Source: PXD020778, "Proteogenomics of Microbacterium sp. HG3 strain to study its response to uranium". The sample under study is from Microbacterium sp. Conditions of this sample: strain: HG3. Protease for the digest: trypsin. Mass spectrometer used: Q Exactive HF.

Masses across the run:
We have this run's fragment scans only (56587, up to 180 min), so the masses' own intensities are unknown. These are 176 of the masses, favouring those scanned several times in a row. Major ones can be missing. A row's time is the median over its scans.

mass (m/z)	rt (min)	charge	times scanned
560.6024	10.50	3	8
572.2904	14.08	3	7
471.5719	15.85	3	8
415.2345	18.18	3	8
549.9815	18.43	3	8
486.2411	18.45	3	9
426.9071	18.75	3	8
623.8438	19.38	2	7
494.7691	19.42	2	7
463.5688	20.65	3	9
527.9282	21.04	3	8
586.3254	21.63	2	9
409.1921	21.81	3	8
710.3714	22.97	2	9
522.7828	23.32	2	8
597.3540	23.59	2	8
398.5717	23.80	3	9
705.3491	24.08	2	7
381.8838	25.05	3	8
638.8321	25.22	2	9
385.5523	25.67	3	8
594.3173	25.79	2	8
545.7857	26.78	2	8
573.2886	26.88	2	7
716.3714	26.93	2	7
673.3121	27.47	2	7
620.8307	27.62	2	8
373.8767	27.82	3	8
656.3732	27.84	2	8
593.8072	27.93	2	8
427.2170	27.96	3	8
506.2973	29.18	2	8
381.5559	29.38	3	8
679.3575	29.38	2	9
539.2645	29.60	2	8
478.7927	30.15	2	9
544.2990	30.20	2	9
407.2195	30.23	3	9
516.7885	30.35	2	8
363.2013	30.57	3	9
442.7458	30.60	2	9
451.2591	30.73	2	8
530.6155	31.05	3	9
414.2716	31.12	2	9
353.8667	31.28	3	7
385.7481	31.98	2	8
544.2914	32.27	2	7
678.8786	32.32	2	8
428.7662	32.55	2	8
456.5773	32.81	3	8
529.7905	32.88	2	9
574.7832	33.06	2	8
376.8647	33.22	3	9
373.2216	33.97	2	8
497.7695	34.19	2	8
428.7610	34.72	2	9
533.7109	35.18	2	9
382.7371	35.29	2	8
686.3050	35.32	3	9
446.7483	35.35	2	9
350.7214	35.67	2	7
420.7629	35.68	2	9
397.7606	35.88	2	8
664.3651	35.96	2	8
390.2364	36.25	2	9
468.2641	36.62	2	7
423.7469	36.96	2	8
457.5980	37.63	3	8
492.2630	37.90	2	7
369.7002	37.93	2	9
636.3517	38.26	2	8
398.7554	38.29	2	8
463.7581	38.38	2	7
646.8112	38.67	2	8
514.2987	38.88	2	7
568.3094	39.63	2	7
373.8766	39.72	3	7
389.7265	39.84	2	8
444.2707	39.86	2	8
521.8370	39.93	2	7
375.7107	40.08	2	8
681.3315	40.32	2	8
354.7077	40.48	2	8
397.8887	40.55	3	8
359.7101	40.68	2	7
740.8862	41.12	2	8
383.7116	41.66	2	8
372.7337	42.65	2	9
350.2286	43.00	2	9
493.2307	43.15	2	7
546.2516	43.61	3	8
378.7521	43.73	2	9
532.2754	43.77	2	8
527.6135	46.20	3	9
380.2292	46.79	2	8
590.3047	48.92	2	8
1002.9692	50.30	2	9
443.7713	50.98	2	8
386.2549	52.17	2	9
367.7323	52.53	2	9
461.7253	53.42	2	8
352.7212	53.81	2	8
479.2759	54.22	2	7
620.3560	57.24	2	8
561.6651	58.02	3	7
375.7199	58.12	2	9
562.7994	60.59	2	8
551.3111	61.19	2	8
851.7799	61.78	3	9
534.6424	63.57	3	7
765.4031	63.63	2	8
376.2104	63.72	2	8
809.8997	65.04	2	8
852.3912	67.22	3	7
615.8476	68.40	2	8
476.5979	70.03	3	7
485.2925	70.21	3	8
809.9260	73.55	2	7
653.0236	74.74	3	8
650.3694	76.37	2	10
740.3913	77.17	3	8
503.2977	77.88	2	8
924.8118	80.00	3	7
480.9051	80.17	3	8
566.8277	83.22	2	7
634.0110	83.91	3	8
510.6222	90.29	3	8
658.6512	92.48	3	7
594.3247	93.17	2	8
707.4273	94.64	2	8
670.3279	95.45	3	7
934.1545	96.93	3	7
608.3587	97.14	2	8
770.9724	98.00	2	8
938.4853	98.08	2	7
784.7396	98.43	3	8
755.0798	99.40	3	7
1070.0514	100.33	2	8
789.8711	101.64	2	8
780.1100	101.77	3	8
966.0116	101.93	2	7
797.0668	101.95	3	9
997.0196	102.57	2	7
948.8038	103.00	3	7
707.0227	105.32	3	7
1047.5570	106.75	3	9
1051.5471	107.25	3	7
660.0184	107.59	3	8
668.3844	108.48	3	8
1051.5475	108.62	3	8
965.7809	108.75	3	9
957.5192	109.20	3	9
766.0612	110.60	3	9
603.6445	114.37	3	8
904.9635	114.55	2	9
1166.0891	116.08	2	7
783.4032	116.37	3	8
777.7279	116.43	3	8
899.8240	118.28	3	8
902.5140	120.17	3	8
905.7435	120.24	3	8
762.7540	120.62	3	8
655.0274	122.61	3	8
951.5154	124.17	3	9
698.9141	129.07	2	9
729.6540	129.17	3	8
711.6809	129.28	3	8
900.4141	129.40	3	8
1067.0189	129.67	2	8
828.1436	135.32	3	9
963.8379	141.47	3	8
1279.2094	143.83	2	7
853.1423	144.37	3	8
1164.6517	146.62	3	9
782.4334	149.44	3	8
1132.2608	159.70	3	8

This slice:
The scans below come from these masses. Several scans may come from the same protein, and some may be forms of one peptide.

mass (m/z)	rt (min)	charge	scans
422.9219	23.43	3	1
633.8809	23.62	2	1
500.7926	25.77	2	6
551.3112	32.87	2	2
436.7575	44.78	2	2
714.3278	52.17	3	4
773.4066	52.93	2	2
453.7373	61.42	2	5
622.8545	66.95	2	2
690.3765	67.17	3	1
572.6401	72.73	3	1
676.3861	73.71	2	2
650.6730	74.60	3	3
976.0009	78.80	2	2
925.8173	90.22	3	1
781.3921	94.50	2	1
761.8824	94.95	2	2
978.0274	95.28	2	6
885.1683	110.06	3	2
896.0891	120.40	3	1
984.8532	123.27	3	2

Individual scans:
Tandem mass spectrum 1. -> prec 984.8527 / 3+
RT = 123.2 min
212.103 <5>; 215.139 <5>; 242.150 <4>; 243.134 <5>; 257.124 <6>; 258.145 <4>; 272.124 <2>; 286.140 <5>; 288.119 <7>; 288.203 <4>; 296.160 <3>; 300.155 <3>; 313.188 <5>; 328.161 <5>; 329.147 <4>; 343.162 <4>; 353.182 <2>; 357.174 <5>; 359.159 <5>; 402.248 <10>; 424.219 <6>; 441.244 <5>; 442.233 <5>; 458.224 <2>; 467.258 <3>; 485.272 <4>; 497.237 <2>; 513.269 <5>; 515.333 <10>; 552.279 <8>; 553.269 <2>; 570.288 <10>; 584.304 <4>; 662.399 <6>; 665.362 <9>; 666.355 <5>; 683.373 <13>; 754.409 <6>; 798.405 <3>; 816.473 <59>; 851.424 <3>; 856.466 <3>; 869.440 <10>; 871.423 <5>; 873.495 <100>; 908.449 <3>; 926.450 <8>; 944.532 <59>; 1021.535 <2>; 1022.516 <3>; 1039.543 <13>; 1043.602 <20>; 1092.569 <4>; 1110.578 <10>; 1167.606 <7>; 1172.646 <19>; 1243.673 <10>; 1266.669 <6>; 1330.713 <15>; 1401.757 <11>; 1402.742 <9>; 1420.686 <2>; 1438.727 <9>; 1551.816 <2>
Ions assigned:
| m/z | ion |
|---|---|
| 288.203 | y2 +IR |
| 402.248 | y3 +N |
| 515.333 | y4 +I |
| 662.399 | y5 +F |
| 816.473 | y7 +PG |
| 873.495 | y8 +G |
| 944.532 | y9 +A |
| 1043.602 | y10 +V |
| 1172.646 | y11 +E |
| 1243.673 | y12 +A |
| 1330.713 | y13 +S |
| 1401.757 | y14 +A |
| 243.134 | b2 +EL |
| 442.233 | b4 +AQ |
| 570.288 | b5 +Q |
| 683.373 | b6 +I |
| 754.409 | b7 +A |
| 869.440 | b8 +D |
| 926.450 | b9 +G |
| 1039.543 | b10 +L |
| 1110.578 | b11 +A |
| 1167.606 | b12 +G |
| 1266.669 | b13 +V |
| 1438.727 | b15 +DG |
| 1551.816 | b16 +I |
| 856.466 | y8-NH3 |
| 296.160 | b3-H2O |
| 424.219 | b4-H2O |
| 552.279 | b5-H2O |
| 665.362 | b6-H2O |
| 851.424 | b8-H2O |
| 908.449 | b9-H2O |
| 1021.535 | b10-H2O |
| 1022.516 | b10-NH3 |
| 1092.569 | b11-H2O |
| 215.139 | a2 |
| 212.103 | internal GPG |
| 242.150 | internal QI |
| 257.124 | internal QQ |
| 272.124 | internal GVD |
| 286.140 | internal DGL |
| 288.119 | internal SAE |
| 300.155 | internal IAD |
| 313.188 | internal LAQ |
| 328.161 | internal AQQ |
| 329.147 | internal GVDG |
| 343.162 | internal AGVD |
| 357.174 | internal IADG |
| 359.159 | internal ASAE |
| 441.244 | internal LAQQ |
Potential peptides:
1. ELAQQIADGLAGVDGIASAEVAGPGFINIR: 99%

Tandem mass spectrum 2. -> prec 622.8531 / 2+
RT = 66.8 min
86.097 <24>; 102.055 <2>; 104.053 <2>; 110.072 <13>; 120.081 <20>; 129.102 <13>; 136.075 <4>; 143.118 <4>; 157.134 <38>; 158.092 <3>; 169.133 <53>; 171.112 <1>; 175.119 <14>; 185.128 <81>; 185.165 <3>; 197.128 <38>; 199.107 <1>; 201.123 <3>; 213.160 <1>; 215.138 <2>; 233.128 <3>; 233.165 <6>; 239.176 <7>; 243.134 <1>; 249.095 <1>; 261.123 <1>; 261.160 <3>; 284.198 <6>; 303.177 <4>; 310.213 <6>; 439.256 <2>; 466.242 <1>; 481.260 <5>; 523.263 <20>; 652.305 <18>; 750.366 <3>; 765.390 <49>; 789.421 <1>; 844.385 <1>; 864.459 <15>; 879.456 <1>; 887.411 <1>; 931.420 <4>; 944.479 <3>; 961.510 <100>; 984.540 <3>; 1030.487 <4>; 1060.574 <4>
Ions assigned:
| m/z | ion |
|---|---|
| 175.119 | y1 +R |
| 303.177 | y2 +Q |
| 466.242 | y3 +Y |
| 523.263 | y4 +G |
| 652.305 | y5 +E |
| 765.390 | y6 +L |
| 864.459 | y7 +V |
| 961.510 | y8 +P |
| 481.260 | y8++ |
| 1060.574 | y9 +V |
| 185.128 | b2 +AL |
| 284.198 | b3 +V |
| 158.092 | y1-NH3 |
| 944.479 | y8-NH3 |
| 157.134 | a2 |
| 169.133 | internal VP-CO |
| 185.165 | internal LV-CO |
| 197.128 | internal VP |
| 213.160 | internal LV |
| 215.138 | internal LE-CO |
| 243.134 | internal LE |
| 310.213 | internal LVP |
| 439.256 | internal PVLE |
| 86.097 | immonium L/I |
| 102.055 | immonium E |
| 136.075 | immonium Y |
Potential peptides:
1. ALVPVLEGYQR: 99%

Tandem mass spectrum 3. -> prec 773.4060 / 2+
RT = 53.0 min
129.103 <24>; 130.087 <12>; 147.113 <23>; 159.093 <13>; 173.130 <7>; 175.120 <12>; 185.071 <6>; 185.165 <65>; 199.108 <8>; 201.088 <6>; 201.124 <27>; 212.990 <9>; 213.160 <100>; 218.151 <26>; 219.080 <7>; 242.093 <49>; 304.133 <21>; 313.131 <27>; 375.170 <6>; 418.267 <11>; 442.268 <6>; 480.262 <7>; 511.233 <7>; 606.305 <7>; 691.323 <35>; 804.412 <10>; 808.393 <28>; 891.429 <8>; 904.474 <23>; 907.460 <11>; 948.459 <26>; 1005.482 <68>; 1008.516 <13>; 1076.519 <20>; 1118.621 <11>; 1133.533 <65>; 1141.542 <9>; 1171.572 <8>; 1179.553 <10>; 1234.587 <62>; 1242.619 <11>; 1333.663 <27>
Ions assigned:
| m/z | ion |
|---|---|
| 175.120 | y1 +R |
| 691.323 | y6 |
| 804.412 | y7 +I |
| 891.429 | y8 +S |
| 948.459 | y9 +G |
| 1005.482 | y10 +G |
| 1076.519 | y11 +A |
| 1133.533 | y12 +G |
| 1234.587 | y13 +T |
| 1333.663 | y14 +V |
| 213.160 | b2 +VL |
| 185.165 | a2 |
| 173.130 | internal VT-CO |
| 201.124 | internal VT |
Potential peptides:
1. VLVTGAGGSIGGELC(+57.02)R: 99%

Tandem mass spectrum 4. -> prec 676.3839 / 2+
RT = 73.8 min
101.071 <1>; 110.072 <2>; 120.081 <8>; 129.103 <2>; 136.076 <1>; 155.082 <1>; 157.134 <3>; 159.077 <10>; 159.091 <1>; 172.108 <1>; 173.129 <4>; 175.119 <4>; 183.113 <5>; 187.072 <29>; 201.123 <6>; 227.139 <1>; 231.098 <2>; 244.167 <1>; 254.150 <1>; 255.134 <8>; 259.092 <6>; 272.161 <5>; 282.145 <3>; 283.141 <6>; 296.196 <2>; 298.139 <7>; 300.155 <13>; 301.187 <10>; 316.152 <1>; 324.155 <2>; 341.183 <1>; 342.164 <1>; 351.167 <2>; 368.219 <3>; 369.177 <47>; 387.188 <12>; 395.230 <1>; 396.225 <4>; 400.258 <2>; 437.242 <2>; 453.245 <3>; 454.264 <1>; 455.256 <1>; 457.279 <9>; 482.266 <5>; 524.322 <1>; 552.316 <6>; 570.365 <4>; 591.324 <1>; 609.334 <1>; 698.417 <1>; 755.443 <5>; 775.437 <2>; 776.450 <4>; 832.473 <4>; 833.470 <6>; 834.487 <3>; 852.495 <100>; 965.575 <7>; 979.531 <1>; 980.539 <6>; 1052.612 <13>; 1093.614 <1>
Ions assigned:
| m/z | ion |
|---|---|
| 244.167 | y2 +PK |
| 301.187 | y3 +G |
| 400.258 | y4 +V |
| 457.279 | y5 +G |
| 570.365 | y6 +L |
| 698.417 | y7 +Q |
| 755.443 | y8 +G |
| 852.495 | y9 +P |
| 965.575 | y10 +L |
| 1052.612 | y11 +S |
| 187.072 | b2 +DA |
| 300.155 | b3 +L |
| 387.188 | b4 +S |
| 129.103 | y1-H2O |
| 227.139 | y2-NH3 |
| 282.145 | b3-H2O |
| 369.177 | b4-H2O |
| 482.266 | b5-H2O |
| 159.077 | a2 |
| 272.161 | a3 |
| 155.082 | internal PG |
| 173.129 | internal LS-CO |
| 183.113 | internal LS-H2O |
| 201.123 | internal LS |
| 254.150 | internal VGP |
| 283.141 | internal PGQ |
| 396.225 | internal LPGQ |
| 453.245 | internal PGQLG |
| 552.316 | internal PGQLGV |
| 101.071 | immonium Q |
Potential peptides:
1. DALSLPGQLGVGPK: 99%

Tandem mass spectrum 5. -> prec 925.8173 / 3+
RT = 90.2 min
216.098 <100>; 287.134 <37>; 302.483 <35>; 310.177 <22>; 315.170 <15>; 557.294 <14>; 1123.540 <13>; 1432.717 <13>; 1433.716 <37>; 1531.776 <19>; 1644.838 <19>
Ions assigned:
| m/z | ion |
|---|---|
| 310.177 | y2 +YK |
| 1432.717 | y12 |
| 1531.776 | y13 +V |
| 1644.838 | y14 +L |
| 216.098 | b2 +TN |
| 287.134 | b3 +A |
| 315.170 | internal SQV |
| 1433.716 | y12 isotope |
Potential peptides:
1. TNASTVLESQVLVDDETLHAELVYK with an M+1 precursor: 90%

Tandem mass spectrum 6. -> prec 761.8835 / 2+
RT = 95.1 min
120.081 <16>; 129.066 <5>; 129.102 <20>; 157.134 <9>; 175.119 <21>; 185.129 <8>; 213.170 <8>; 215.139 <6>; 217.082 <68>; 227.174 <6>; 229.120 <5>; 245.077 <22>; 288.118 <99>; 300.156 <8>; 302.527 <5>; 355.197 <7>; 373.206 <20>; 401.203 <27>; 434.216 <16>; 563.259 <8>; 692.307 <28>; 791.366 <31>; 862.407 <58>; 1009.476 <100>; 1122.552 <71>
Ions assigned:
| m/z | ion |
|---|---|
| 175.119 | y1 +R |
| 434.216 | y4 +GMA |
| 563.259 | y5 +E |
| 692.307 | y6 +E |
| 791.366 | y7 +V |
| 862.407 | y8 +A |
| 1009.476 | y9 +F |
| 1122.552 | y10 +L |
| 217.082 | b2 +TD |
| 288.118 | b3 +A |
| 401.203 | b4 +I |
| 373.206 | a4 |
| 157.134 | internal AI-CO |
| 185.129 | internal AI |
| 227.174 | internal IL |
| 300.156 | internal DAI |
| 120.081 | immonium F |
Potential peptides:
1. TDAILFAVEEGMAR: 99%

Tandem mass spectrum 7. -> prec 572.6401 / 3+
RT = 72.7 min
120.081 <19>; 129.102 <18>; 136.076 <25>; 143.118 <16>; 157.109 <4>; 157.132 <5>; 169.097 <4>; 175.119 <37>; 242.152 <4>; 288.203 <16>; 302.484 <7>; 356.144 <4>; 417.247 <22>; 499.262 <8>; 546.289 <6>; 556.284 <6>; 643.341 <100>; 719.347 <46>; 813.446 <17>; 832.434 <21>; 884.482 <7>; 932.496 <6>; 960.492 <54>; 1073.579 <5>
Ions assigned:
| m/z | ion |
|---|---|
| 175.119 | y1 +R |
| 288.203 | y2 +L |
| 417.247 | y3 +E |
| 546.289 | y4 +E |
| 643.341 | y5 +P |
| 813.446 | y7 +GI |
| 884.482 | y8 +A |
| 499.262 | b4 |
| 556.284 | b5 +G |
| 719.347 | b6 +Y |
| 832.434 | b7 +L |
| 960.492 | b9 +AG |
| 1073.579 | b10 +I |
| 157.109 | y1-H2O |
| 932.496 | a9 |
| 242.152 | internal LAG |
| 356.144 | internal PEE |
| 136.076 | immonium Y |
Potential peptides:
1. RNLDGYLAGIPEELR: 99%

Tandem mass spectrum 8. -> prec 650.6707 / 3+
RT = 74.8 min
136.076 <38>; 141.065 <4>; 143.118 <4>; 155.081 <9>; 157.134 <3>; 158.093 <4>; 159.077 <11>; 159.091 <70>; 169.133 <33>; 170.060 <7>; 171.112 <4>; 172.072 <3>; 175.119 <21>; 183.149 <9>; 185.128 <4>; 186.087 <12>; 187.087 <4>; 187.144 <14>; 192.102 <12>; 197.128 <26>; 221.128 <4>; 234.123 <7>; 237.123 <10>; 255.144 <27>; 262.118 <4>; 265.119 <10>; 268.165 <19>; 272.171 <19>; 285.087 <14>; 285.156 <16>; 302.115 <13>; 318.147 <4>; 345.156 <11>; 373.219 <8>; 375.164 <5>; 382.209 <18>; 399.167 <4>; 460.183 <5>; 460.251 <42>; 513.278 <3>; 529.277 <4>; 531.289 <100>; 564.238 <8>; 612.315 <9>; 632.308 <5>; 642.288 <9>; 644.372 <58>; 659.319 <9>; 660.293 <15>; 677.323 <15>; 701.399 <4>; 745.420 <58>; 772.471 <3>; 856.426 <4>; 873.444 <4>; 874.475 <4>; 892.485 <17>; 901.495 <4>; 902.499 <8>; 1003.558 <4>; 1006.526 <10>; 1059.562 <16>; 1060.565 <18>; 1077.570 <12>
Ions assigned:
| m/z | ion |
|---|---|
| 175.119 | y1 +R |
| 272.171 | y2 +P |
| 373.219 | y3 +T |
| 460.251 | y4 +S |
| 531.289 | y5 +A |
| 644.372 | y6 +I |
| 745.420 | y7 +T |
| 892.485 | y8 +F |
| 1006.526 | y9 +N |
| 1077.570 | y10 +A |
| 265.119 | b2 +YT |
| 564.238 | b5 +QNG |
| 677.323 | b6 +L |
| 873.444 | b8 +PV |
| 158.093 | y1-NH3 |
| 255.144 | y2-NH3 |
| 513.278 | y5-H2O |
| 874.475 | y8-H2O |
| 1059.562 | y10-H2O |
| 375.164 | b3-H2O |
| 659.319 | b6-H2O |
| 660.293 | b6-NH3 |
| 856.426 | b8-NH3 |
| 237.123 | a2 |
| 141.065 | internal AS-H2O |
| 143.118 | internal GL-CO |
| 157.134 | internal IA-CO |
| 159.077 | internal AS |
| 169.133 | internal PV-CO |
| 171.112 | internal GL |
| 172.072 | internal NG |
| 185.128 | internal IA |
| 186.087 | internal AN |
| 197.128 | internal PV |
| 234.123 | internal NF-CO |
| 262.118 | internal NF |
| 268.165 | internal GLP |
| 285.156 | internal NGL |
| 382.209 | internal NGLP |
| 529.277 | internal PVANF |
| 136.076 | immonium Y |
| 1060.565 | y10-H2O isotope |
Potential peptides:
1. YTQNGLPVANFTIASTPR: 90%

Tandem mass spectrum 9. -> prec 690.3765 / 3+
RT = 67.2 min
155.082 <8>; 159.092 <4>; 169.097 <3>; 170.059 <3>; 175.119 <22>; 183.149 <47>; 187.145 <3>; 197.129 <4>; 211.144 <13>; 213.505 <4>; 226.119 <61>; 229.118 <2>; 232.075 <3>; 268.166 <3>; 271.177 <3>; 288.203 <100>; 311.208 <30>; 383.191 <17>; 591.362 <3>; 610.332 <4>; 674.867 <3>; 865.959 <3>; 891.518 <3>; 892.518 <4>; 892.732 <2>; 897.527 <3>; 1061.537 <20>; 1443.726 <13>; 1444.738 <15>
Ions assigned:
| m/z | ion |
|---|---|
| 175.119 | y1 +R |
| 288.203 | y2 +L |
| 897.527 | y8 |
| 674.867 | y13++ |
| 865.959 | y17++ |
| 226.119 | b3 +AGP |
| 271.177 | y2-NH3 |
| 155.082 | internal GP |
| 169.097 | internal PA |
| 183.149 | internal PL-CO |
| 211.144 | internal PL |
| 229.118 | internal DL |
| 268.166 | internal GPL |
| 383.191 | internal PLGD |
| 610.332 | internal PADGRL |
Potential peptides:
1. AGPLPLGDPAPADGRLPADLR: 90%

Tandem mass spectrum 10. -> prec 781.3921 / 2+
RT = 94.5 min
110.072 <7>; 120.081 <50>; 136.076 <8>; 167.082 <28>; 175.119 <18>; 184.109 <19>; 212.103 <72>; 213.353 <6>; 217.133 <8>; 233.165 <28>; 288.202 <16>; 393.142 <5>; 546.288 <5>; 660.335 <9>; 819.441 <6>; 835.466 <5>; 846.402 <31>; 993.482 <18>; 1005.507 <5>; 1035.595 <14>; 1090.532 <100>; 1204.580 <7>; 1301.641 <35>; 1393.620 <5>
Ions assigned:
| m/z | ion |
|---|---|
| 175.119 | y1 +R |
| 288.202 | y2 +L |
| 546.288 | y4 +EE |
| 660.335 | y5 +N |
| 846.402 | y6 +W |
| 993.482 | y7 +F |
| 1090.532 | y8 +P |
| 1204.580 | y9 +N |
| 1301.641 | y10 +P |
| 233.165 | a2 |
| 184.109 | internal PN-CO |
| 212.103 | internal PN |
| 120.081 | immonium F |
Potential peptides:
1. FLPNPFWNEELR: 99%

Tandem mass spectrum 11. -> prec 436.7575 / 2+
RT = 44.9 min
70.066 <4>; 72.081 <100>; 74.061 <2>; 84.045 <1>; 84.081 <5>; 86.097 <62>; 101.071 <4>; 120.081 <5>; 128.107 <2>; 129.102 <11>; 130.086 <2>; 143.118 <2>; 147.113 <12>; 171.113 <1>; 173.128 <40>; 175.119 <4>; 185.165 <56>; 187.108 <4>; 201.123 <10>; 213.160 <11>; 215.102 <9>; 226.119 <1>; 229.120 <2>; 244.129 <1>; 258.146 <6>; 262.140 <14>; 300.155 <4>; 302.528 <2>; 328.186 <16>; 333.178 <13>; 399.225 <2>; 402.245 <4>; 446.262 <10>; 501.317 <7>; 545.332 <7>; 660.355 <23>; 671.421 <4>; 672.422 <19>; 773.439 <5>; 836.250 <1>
Ions assigned:
| m/z | ion |
|---|---|
| 147.113 | y1 +K |
| 262.140 | y2 +D |
| 333.178 | y3 +A |
| 446.262 | y4 +L |
| 545.332 | y5 +V |
| 660.355 | y6 +D |
| 773.439 | y7 +L |
| 213.160 | b2 +VL |
| 328.186 | b3 +D |
| 129.102 | y1-H2O |
| 130.086 | y1-NH3 |
| 244.129 | y2-H2O |
| 185.165 | a2 |
| 187.108 | internal DV-CO |
| 215.102 | internal DV |
| 229.120 | internal LD |
| 300.155 | internal LAD |
| 399.225 | internal DVLA |
| 72.081 | immonium V |
| 84.081 | immonium K-NH3 |
| 86.097 | immonium L/I |
Potential peptides:
1. VLDVLADK: 99%
Probable second peptide in the scan: TVGIVGLGR (2+, m/z 436.27): y1 175.119, b2 201.123, b3 258.146, y4 402.245, y5 501.317, y7 671.421

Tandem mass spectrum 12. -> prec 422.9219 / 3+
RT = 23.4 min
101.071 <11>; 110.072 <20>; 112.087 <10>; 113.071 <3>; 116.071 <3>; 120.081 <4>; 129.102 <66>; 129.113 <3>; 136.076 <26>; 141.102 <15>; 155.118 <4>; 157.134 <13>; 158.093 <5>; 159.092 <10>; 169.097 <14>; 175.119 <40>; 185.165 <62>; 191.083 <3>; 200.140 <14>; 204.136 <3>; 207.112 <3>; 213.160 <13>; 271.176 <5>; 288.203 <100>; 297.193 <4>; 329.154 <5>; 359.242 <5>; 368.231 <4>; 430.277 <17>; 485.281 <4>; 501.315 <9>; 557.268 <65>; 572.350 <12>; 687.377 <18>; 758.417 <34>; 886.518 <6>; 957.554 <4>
Ions assigned:
| m/z | ion |
|---|---|
| 175.119 | y1 +R |
| 288.203 | y2 +L |
| 359.242 | y3 +A |
| 430.277 | y4 +A |
| 501.315 | y5 +A |
| 572.350 | y6 +A |
| 687.377 | y7 +D |
| 758.417 | y8 +A |
| 886.518 | y9 +K |
| 957.554 | y10 +A |
| 213.160 | b2 +IV |
| 158.093 | y1-NH3 |
| 271.176 | y2-NH3 |
| 185.165 | a2 |
| 141.102 | internal PA-CO |
| 169.097 | internal PA |
| 200.140 | internal AK |
| 297.193 | internal PAK |
| 368.231 | internal PAKA |
| 112.087 | immonium R-NH3 |
| 129.113 | immonium R |
Potential peptides:
1. IVPAKADAAAALR: 99%

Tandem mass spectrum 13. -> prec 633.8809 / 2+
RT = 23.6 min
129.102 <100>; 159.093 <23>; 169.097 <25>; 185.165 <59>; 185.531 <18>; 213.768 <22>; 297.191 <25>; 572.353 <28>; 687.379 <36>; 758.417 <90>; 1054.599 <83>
Same neutral mass as scan 12, in a different charge state and at about the same time. The peaks in common include that scan's y6, y7 and y8.
Ions assigned:
| m/z | ion |
|---|---|
| 572.353 | y6 |
| 687.379 | y7 +D |
| 758.417 | y8 +A |
| 1054.599 | y11 +PAK |
| 185.165 | a2 |
| 169.097 | internal PA |
| 297.191 | internal PAK |
Potential peptides:
1. IVPAKADAAAALR: 90%

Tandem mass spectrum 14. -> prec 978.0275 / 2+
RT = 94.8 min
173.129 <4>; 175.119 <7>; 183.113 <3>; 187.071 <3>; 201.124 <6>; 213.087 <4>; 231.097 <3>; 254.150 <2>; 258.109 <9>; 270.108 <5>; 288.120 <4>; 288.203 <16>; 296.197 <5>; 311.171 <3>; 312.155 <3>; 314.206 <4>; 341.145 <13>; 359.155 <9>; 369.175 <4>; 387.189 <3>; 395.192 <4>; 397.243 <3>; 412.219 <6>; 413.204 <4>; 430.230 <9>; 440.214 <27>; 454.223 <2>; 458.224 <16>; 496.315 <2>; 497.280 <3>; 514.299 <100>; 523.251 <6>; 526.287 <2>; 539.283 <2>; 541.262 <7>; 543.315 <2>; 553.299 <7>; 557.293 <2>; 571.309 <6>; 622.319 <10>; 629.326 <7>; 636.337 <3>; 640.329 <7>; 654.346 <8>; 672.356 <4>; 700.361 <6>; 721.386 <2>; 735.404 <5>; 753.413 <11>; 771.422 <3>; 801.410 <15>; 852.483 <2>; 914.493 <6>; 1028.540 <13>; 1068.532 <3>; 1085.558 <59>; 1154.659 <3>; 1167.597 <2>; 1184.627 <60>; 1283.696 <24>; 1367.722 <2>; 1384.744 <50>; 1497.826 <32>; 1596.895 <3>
Ions assigned:
| m/z | ion |
|---|---|
| 175.119 | y1 +R |
| 288.203 | y2 +L |
| 514.299 | y4 +PE |
| 629.326 | y5 +D |
| 700.361 | y6 +A |
| 801.410 | y7 +T |
| 914.493 | y8 +L |
| 1028.540 | y9 +N |
| 1085.558 | y10 +G |
| 1184.627 | y11 +V |
| 1283.696 | y12 +V |
| 1384.744 | y13 +T |
| 1497.826 | y14 +I |
| 1596.895 | y15 +V |
| 258.109 | b3 +AGE |
| 359.155 | b4 +T |
| 458.224 | b5 +V |
| 571.309 | b6 +I |
| 672.356 | b7 +T |
| 771.422 | b8 +V |
| 1068.532 | y10-NH3 |
| 1167.597 | y11-NH3 |
| 1367.722 | y13-NH3 |
| 341.145 | b4-H2O |
| 440.214 | b5-H2O |
| 553.299 | b6-H2O |
| 654.346 | b7-H2O |
| 753.413 | b8-H2O |
| 852.483 | b9-H2O |
| 430.230 | a5 |
| 543.315 | a6 |
| 173.129 | internal TV-CO |
| 183.113 | internal TV-H2O |
| 187.071 | internal GE |
| 201.124 | internal TV |
| 213.087 | internal DP |
| 231.097 | internal ET |
| 270.108 | internal GET-H2O |
| 288.120 | internal GET |
| 296.197 | internal TVI-H2O |
| 314.206 | internal TVI |
| 387.189 | internal GETV |
Potential peptides:
1. AGETVITVVGNLTADPELR: 99%

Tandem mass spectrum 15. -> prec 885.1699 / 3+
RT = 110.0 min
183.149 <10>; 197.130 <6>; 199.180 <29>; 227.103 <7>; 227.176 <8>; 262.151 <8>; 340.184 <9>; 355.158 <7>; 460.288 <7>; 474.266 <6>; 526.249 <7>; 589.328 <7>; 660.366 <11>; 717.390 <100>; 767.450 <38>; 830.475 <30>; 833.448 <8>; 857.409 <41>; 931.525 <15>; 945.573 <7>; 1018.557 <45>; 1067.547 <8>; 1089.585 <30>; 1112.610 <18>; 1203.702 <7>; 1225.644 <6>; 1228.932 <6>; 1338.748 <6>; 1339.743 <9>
Ions assigned:
| m/z | ion |
|---|---|
| 262.151 | y2 +SR |
| 460.288 | y4 +VV |
| 589.328 | y5 +E |
| 660.366 | y6 +A |
| 717.390 | y7 +G |
| 830.475 | y8 +L |
| 931.525 | y9 +T |
| 1018.557 | y10 +S |
| 1089.585 | y11 +A |
| 227.176 | b2 +IL |
| 1338.748 | b12 |
| 199.180 | a2 |
| 227.103 | internal PE |
| 340.184 | internal PEI |
| 1339.743 | b12 isotope |
Potential peptides:
1. ILPQELHLPAPEILASTLGAEVVSR: 90%

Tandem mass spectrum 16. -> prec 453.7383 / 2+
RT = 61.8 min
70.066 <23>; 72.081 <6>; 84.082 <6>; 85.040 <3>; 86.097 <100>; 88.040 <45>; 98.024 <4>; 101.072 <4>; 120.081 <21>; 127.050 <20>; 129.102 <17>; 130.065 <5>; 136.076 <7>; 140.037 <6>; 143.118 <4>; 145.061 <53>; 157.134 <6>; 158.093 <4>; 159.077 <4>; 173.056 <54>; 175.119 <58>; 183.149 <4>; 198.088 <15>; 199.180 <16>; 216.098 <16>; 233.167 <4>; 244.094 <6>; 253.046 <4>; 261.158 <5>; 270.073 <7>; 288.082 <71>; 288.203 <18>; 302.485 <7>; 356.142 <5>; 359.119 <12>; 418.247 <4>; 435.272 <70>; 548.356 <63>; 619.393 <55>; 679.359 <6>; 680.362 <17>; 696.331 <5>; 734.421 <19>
Ions assigned:
| m/z | ion |
|---|---|
| 175.119 | y1 +R |
| 288.203 | y2 +L |
| 435.272 | y3 +F |
| 548.356 | y4 +L |
| 619.393 | y5 +A |
| 734.421 | y6 +D |
| 173.056 | b2 +DG |
| 288.082 | b3 +D |
| 359.119 | b4 +A |
| 158.093 | y1-NH3 |
| 418.247 | y3-NH3 |
| 270.073 | b3-H2O |
| 88.040 | a1 |
| 145.061 | a2 |
| 233.167 | internal LF-CO |
| 244.094 | internal GDA |
| 261.158 | internal LF |
| 86.097 | immonium L/I |
| 120.081 | immonium F |
Potential peptides:
1. DGDALFLR: 99%

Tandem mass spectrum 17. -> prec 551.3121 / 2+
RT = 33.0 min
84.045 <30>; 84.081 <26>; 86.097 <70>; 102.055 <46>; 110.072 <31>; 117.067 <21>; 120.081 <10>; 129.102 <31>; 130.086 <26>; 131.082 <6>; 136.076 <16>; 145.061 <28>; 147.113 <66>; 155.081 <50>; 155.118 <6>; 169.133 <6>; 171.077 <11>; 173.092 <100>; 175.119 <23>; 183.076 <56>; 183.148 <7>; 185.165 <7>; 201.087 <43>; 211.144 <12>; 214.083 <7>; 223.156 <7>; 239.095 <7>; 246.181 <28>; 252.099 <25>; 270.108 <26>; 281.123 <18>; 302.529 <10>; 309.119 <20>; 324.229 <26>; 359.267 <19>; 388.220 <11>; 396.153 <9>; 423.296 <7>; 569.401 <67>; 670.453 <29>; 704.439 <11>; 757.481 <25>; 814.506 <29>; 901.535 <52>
Ions assigned:
| m/z | ion |
|---|---|
| 147.113 | y1 +K |
| 246.181 | y2 +V |
| 359.267 | y3 +L |
| 569.401 | y5 +PL |
| 670.453 | y6 +T |
| 757.481 | y7 +S |
| 814.506 | y8 +G |
| 901.535 | y9 +S |
| 201.087 | b2 +EA |
| 129.102 | y1-H2O |
| 130.086 | y1-NH3 |
| 183.076 | b2-H2O |
| 270.108 | b3-H2O |
| 102.055 | a1 |
| 173.092 | a2 |
| 117.067 | internal SG-CO |
| 145.061 | internal SG |
| 183.148 | internal PL-CO |
| 211.144 | internal PL |
| 324.229 | internal PLL |
| 423.296 | internal PLLV |
| 84.045 | immonium E-H2O |
| 84.081 | immonium K-NH3 |
| 86.097 | immonium L/I |
Potential peptides:
1. EASGSTPLLVK: 99%

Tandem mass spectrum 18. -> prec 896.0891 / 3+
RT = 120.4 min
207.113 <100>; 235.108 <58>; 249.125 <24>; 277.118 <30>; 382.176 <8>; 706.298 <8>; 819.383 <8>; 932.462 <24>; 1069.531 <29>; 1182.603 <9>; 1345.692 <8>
Ions assigned:
| m/z | ion |
|---|---|
| 706.298 | y6 |
| 819.383 | y7 +L |
| 932.462 | y8 +L |
| 1069.531 | y9 +H |
| 1182.603 | y10 +L |
| 1345.692 | y11 +Y |
| 235.108 | b2 +SF |
| 382.176 | b3 +F |
| 207.113 | a2 |
| 249.125 | internal FE-CO |
| 277.118 | internal FE |
Potential peptides:
1. SFFEADTSLDDLYLHLLEESGER: 90%

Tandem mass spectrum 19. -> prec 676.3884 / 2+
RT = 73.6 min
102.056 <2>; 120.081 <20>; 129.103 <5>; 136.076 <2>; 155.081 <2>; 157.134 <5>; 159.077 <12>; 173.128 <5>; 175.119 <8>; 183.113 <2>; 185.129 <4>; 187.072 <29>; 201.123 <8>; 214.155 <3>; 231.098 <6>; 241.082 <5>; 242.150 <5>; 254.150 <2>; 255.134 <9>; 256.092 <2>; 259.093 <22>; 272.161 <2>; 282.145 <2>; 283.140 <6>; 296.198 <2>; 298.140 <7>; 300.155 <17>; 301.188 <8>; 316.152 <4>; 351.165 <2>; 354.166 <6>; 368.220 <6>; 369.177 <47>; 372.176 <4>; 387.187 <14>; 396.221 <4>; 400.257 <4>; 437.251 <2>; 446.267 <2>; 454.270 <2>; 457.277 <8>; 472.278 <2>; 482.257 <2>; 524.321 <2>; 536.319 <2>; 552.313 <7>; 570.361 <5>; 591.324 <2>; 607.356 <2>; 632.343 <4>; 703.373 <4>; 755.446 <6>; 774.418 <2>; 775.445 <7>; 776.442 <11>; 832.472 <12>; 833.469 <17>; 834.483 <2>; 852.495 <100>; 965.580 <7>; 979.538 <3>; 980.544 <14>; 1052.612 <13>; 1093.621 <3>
Same precursor as scan 4 and at about the same time. Recurring here: that scan's y3, y4, y5, y6, y8, y9, y10 and y11.
Ions assigned:
| m/z | ion |
|---|---|
| 301.188 | y3 +GPK |
| 400.257 | y4 +V |
| 457.277 | y5 +G |
| 570.361 | y6 +L |
| 755.446 | y8 +GQ |
| 852.495 | y9 +P |
| 965.580 | y10 +L |
| 1052.612 | y11 +S |
| 187.072 | b2 +DA |
| 300.155 | b3 +L |
| 387.187 | b4 +S |
| 129.103 | y1-H2O |
| 282.145 | b3-H2O |
| 369.177 | b4-H2O |
| 482.257 | b5-H2O |
| 159.077 | a2 |
| 272.161 | a3 |
| 155.081 | internal PG |
| 157.134 | internal AL-CO |
| 173.128 | internal LS-CO |
| 183.113 | internal LS-H2O |
| 185.129 | internal AL |
| 201.123 | internal LS |
| 214.155 | internal QL-CO |
| 242.150 | internal QL |
| 254.150 | internal VGP |
| 283.140 | internal PGQ |
| 552.313 | internal PGQLGV |
Potential peptides:
1. DALSLPGQLGVGPK: 90%
Probable second peptide in the scan: EELFGPAAVVYR (2+, m/z 675.86): y1 175.119, b2 259.093, b3 372.176, y3 437.251, y4 536.319, y5 607.356, y7 775.445, y8 832.472, y9 979.538

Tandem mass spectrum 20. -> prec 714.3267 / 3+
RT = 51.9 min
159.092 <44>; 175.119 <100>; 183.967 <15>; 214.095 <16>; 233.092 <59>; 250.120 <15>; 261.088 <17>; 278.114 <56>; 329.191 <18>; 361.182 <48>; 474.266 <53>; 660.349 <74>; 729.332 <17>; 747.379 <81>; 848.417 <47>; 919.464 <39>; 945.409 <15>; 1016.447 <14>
Ions assigned:
| m/z | ion |
|---|---|
| 175.119 | y1 +R |
| 361.182 | y3 +AD |
| 474.266 | y4 +I |
| 660.349 | y5 +W |
| 747.379 | y6 +S |
| 919.464 | y8 +AT |
| 278.114 | b2 +YN |
| 729.332 | y14-H2O++ |
| 261.088 | b2-NH3 |
| 250.120 | a2 |
| 159.092 | immonium W |
Potential peptides:
1. YNPPHGGPADTDATSWIADR: 90%

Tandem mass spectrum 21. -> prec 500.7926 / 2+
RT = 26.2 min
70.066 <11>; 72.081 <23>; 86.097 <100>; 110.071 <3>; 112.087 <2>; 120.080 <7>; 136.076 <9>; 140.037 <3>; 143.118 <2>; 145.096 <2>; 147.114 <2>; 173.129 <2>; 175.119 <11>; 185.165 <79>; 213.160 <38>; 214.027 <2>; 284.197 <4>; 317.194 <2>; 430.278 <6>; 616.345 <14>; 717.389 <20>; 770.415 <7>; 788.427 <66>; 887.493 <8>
Ions assigned:
| m/z | ion |
|---|---|
| 175.119 | y1 +R |
| 317.194 | y3 +AA |
| 430.278 | y4 +L |
| 616.345 | y6 +GE |
| 717.389 | y7 +T |
| 788.427 | y8 +A |
| 887.493 | y9 +V |
| 213.160 | b2 +IV |
| 284.197 | b3 +A |
| 770.415 | y8-H2O |
| 185.165 | a2 |
| 72.081 | immonium V |
| 86.097 | immonium L/I |
| 112.087 | immonium R-NH3 |
Potential peptides:
1. IVATGELAAR: 99%

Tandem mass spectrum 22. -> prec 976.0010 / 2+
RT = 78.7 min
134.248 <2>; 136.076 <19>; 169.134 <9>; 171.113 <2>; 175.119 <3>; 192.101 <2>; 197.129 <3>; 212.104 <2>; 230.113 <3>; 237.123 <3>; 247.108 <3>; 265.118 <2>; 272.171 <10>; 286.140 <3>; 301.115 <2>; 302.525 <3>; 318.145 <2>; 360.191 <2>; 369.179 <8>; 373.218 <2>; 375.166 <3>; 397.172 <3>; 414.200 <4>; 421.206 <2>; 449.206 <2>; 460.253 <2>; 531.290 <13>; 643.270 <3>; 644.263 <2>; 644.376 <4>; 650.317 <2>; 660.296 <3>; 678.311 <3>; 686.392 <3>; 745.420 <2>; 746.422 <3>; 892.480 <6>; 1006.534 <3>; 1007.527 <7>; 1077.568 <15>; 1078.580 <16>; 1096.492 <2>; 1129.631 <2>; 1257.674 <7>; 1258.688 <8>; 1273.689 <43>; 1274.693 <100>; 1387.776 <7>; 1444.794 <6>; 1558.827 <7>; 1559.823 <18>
Against scan 8, the neutral mass is about 1.00 Da heavier. Shared peaks include that scan's y3, y4, y5, y6, y7, y8, y9 and y10. Shifted by that mass: that scan's b6 to 678.311.
Ions assigned:
| m/z | ion |
|---|---|
| 175.119 | y1 +R |
| 272.171 | y2 +P |
| 373.218 | y3 +T |
| 460.253 | y4 +S |
| 531.290 | y5 +A |
| 644.376 | y6 +I |
| 745.420 | y7 +T |
| 892.480 | y8 +F |
| 1006.534 | y9 +N |
| 1077.568 | y10 +A |
| 1273.689 | y12 +PV |
| 1558.827 | y15 +N(+0.98)GL |
| 265.118 | b2 +YT |
| 678.311 | b6 |
| 247.108 | b2-H2O |
| 375.166 | b3-H2O |
| 660.296 | b6-H2O |
| 237.123 | a2 |
| 650.317 | a6 |
| 286.140 | internal N(+0.98)GL |
| 301.115 | internal QN(+0.98)G |
| 414.200 | internal QN(+0.98)GL |
| 136.076 | immonium Y |
| 1078.580 | y10 isotope |
Potential peptides:
1. YTQN(+0.98)GLPVANFTIASTPR: 70%

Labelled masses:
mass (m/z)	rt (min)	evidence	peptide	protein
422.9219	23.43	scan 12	IVPAKADAAAALR	-
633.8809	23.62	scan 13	IVPAKADAAAALR	-
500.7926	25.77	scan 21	IVATGELAAR	UDP-glucose 4-epimerase (A0A4Y4B8C2)
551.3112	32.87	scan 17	EASGSTPLLVK	-
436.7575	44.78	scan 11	VLDVLADK	-
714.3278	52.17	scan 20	YNPPHGGPADTDATSWIADR	-
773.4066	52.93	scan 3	VLVTGAGGSIGGELC(+57.02)R	-
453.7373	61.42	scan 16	DGDALFLR	Single-stranded DNA-binding protein (A0ACD4B6E4)
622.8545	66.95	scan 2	ALVPVLEGYQR	rapZ
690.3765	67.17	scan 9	AGPLPLGDPAPADGRLPADLR	-
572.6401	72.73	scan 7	RNLDGYLAGIPEELR	-
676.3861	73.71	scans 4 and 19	DALSLPGQLGVGPK	-
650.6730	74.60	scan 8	YTQNGLPVANFTIASTPR	Single-stranded DNA-binding protein (A0ACD4B6E4)
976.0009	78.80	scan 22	YTQN(+0.98)GLPVANFTIASTPR (uncertain)	Single-stranded DNA-binding protein (A0ACD4B6E4), if the peptide is right
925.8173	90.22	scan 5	TNASTVLESQVLVDDETLHAELVYK with an M+1 precursor	-
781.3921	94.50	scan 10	FLPNPFWNEELR	rapZ
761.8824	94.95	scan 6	TDAILFAVEEGMAR	-
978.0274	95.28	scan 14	AGETVITVVGNLTADPELR	Single-stranded DNA-binding protein (A0ACD4B6E4)
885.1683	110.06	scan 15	ILPQELHLPAPEILASTLGAEVVSR	-
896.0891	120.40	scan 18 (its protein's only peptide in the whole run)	SFFEADTSLDDLYLHLLEESGER	Tyrosine-protein phosphatase (A0AAJ5SJW3) (rests on one peptide)
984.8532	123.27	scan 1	ELAQQIADGLAGVDGIASAEVAGPGFINIR	-

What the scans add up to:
- Scans 2 and 10: 2 peptides of RNase adapter RapZ (rapZ, A0AAD4A0E1, Microbacterium maritypicum). These scans cover residues 192-203 and 232-242 of its 290 residues.
- Scans 8, 14 and 16: 3 peptides of Single-stranded DNA-binding protein (NMQ05_17920, A0ACD4B6E4, Microbacterium maritypicum). These scans cover residues 2-38 and 49-56 of its 171 residues. Scan 22 may belong here too.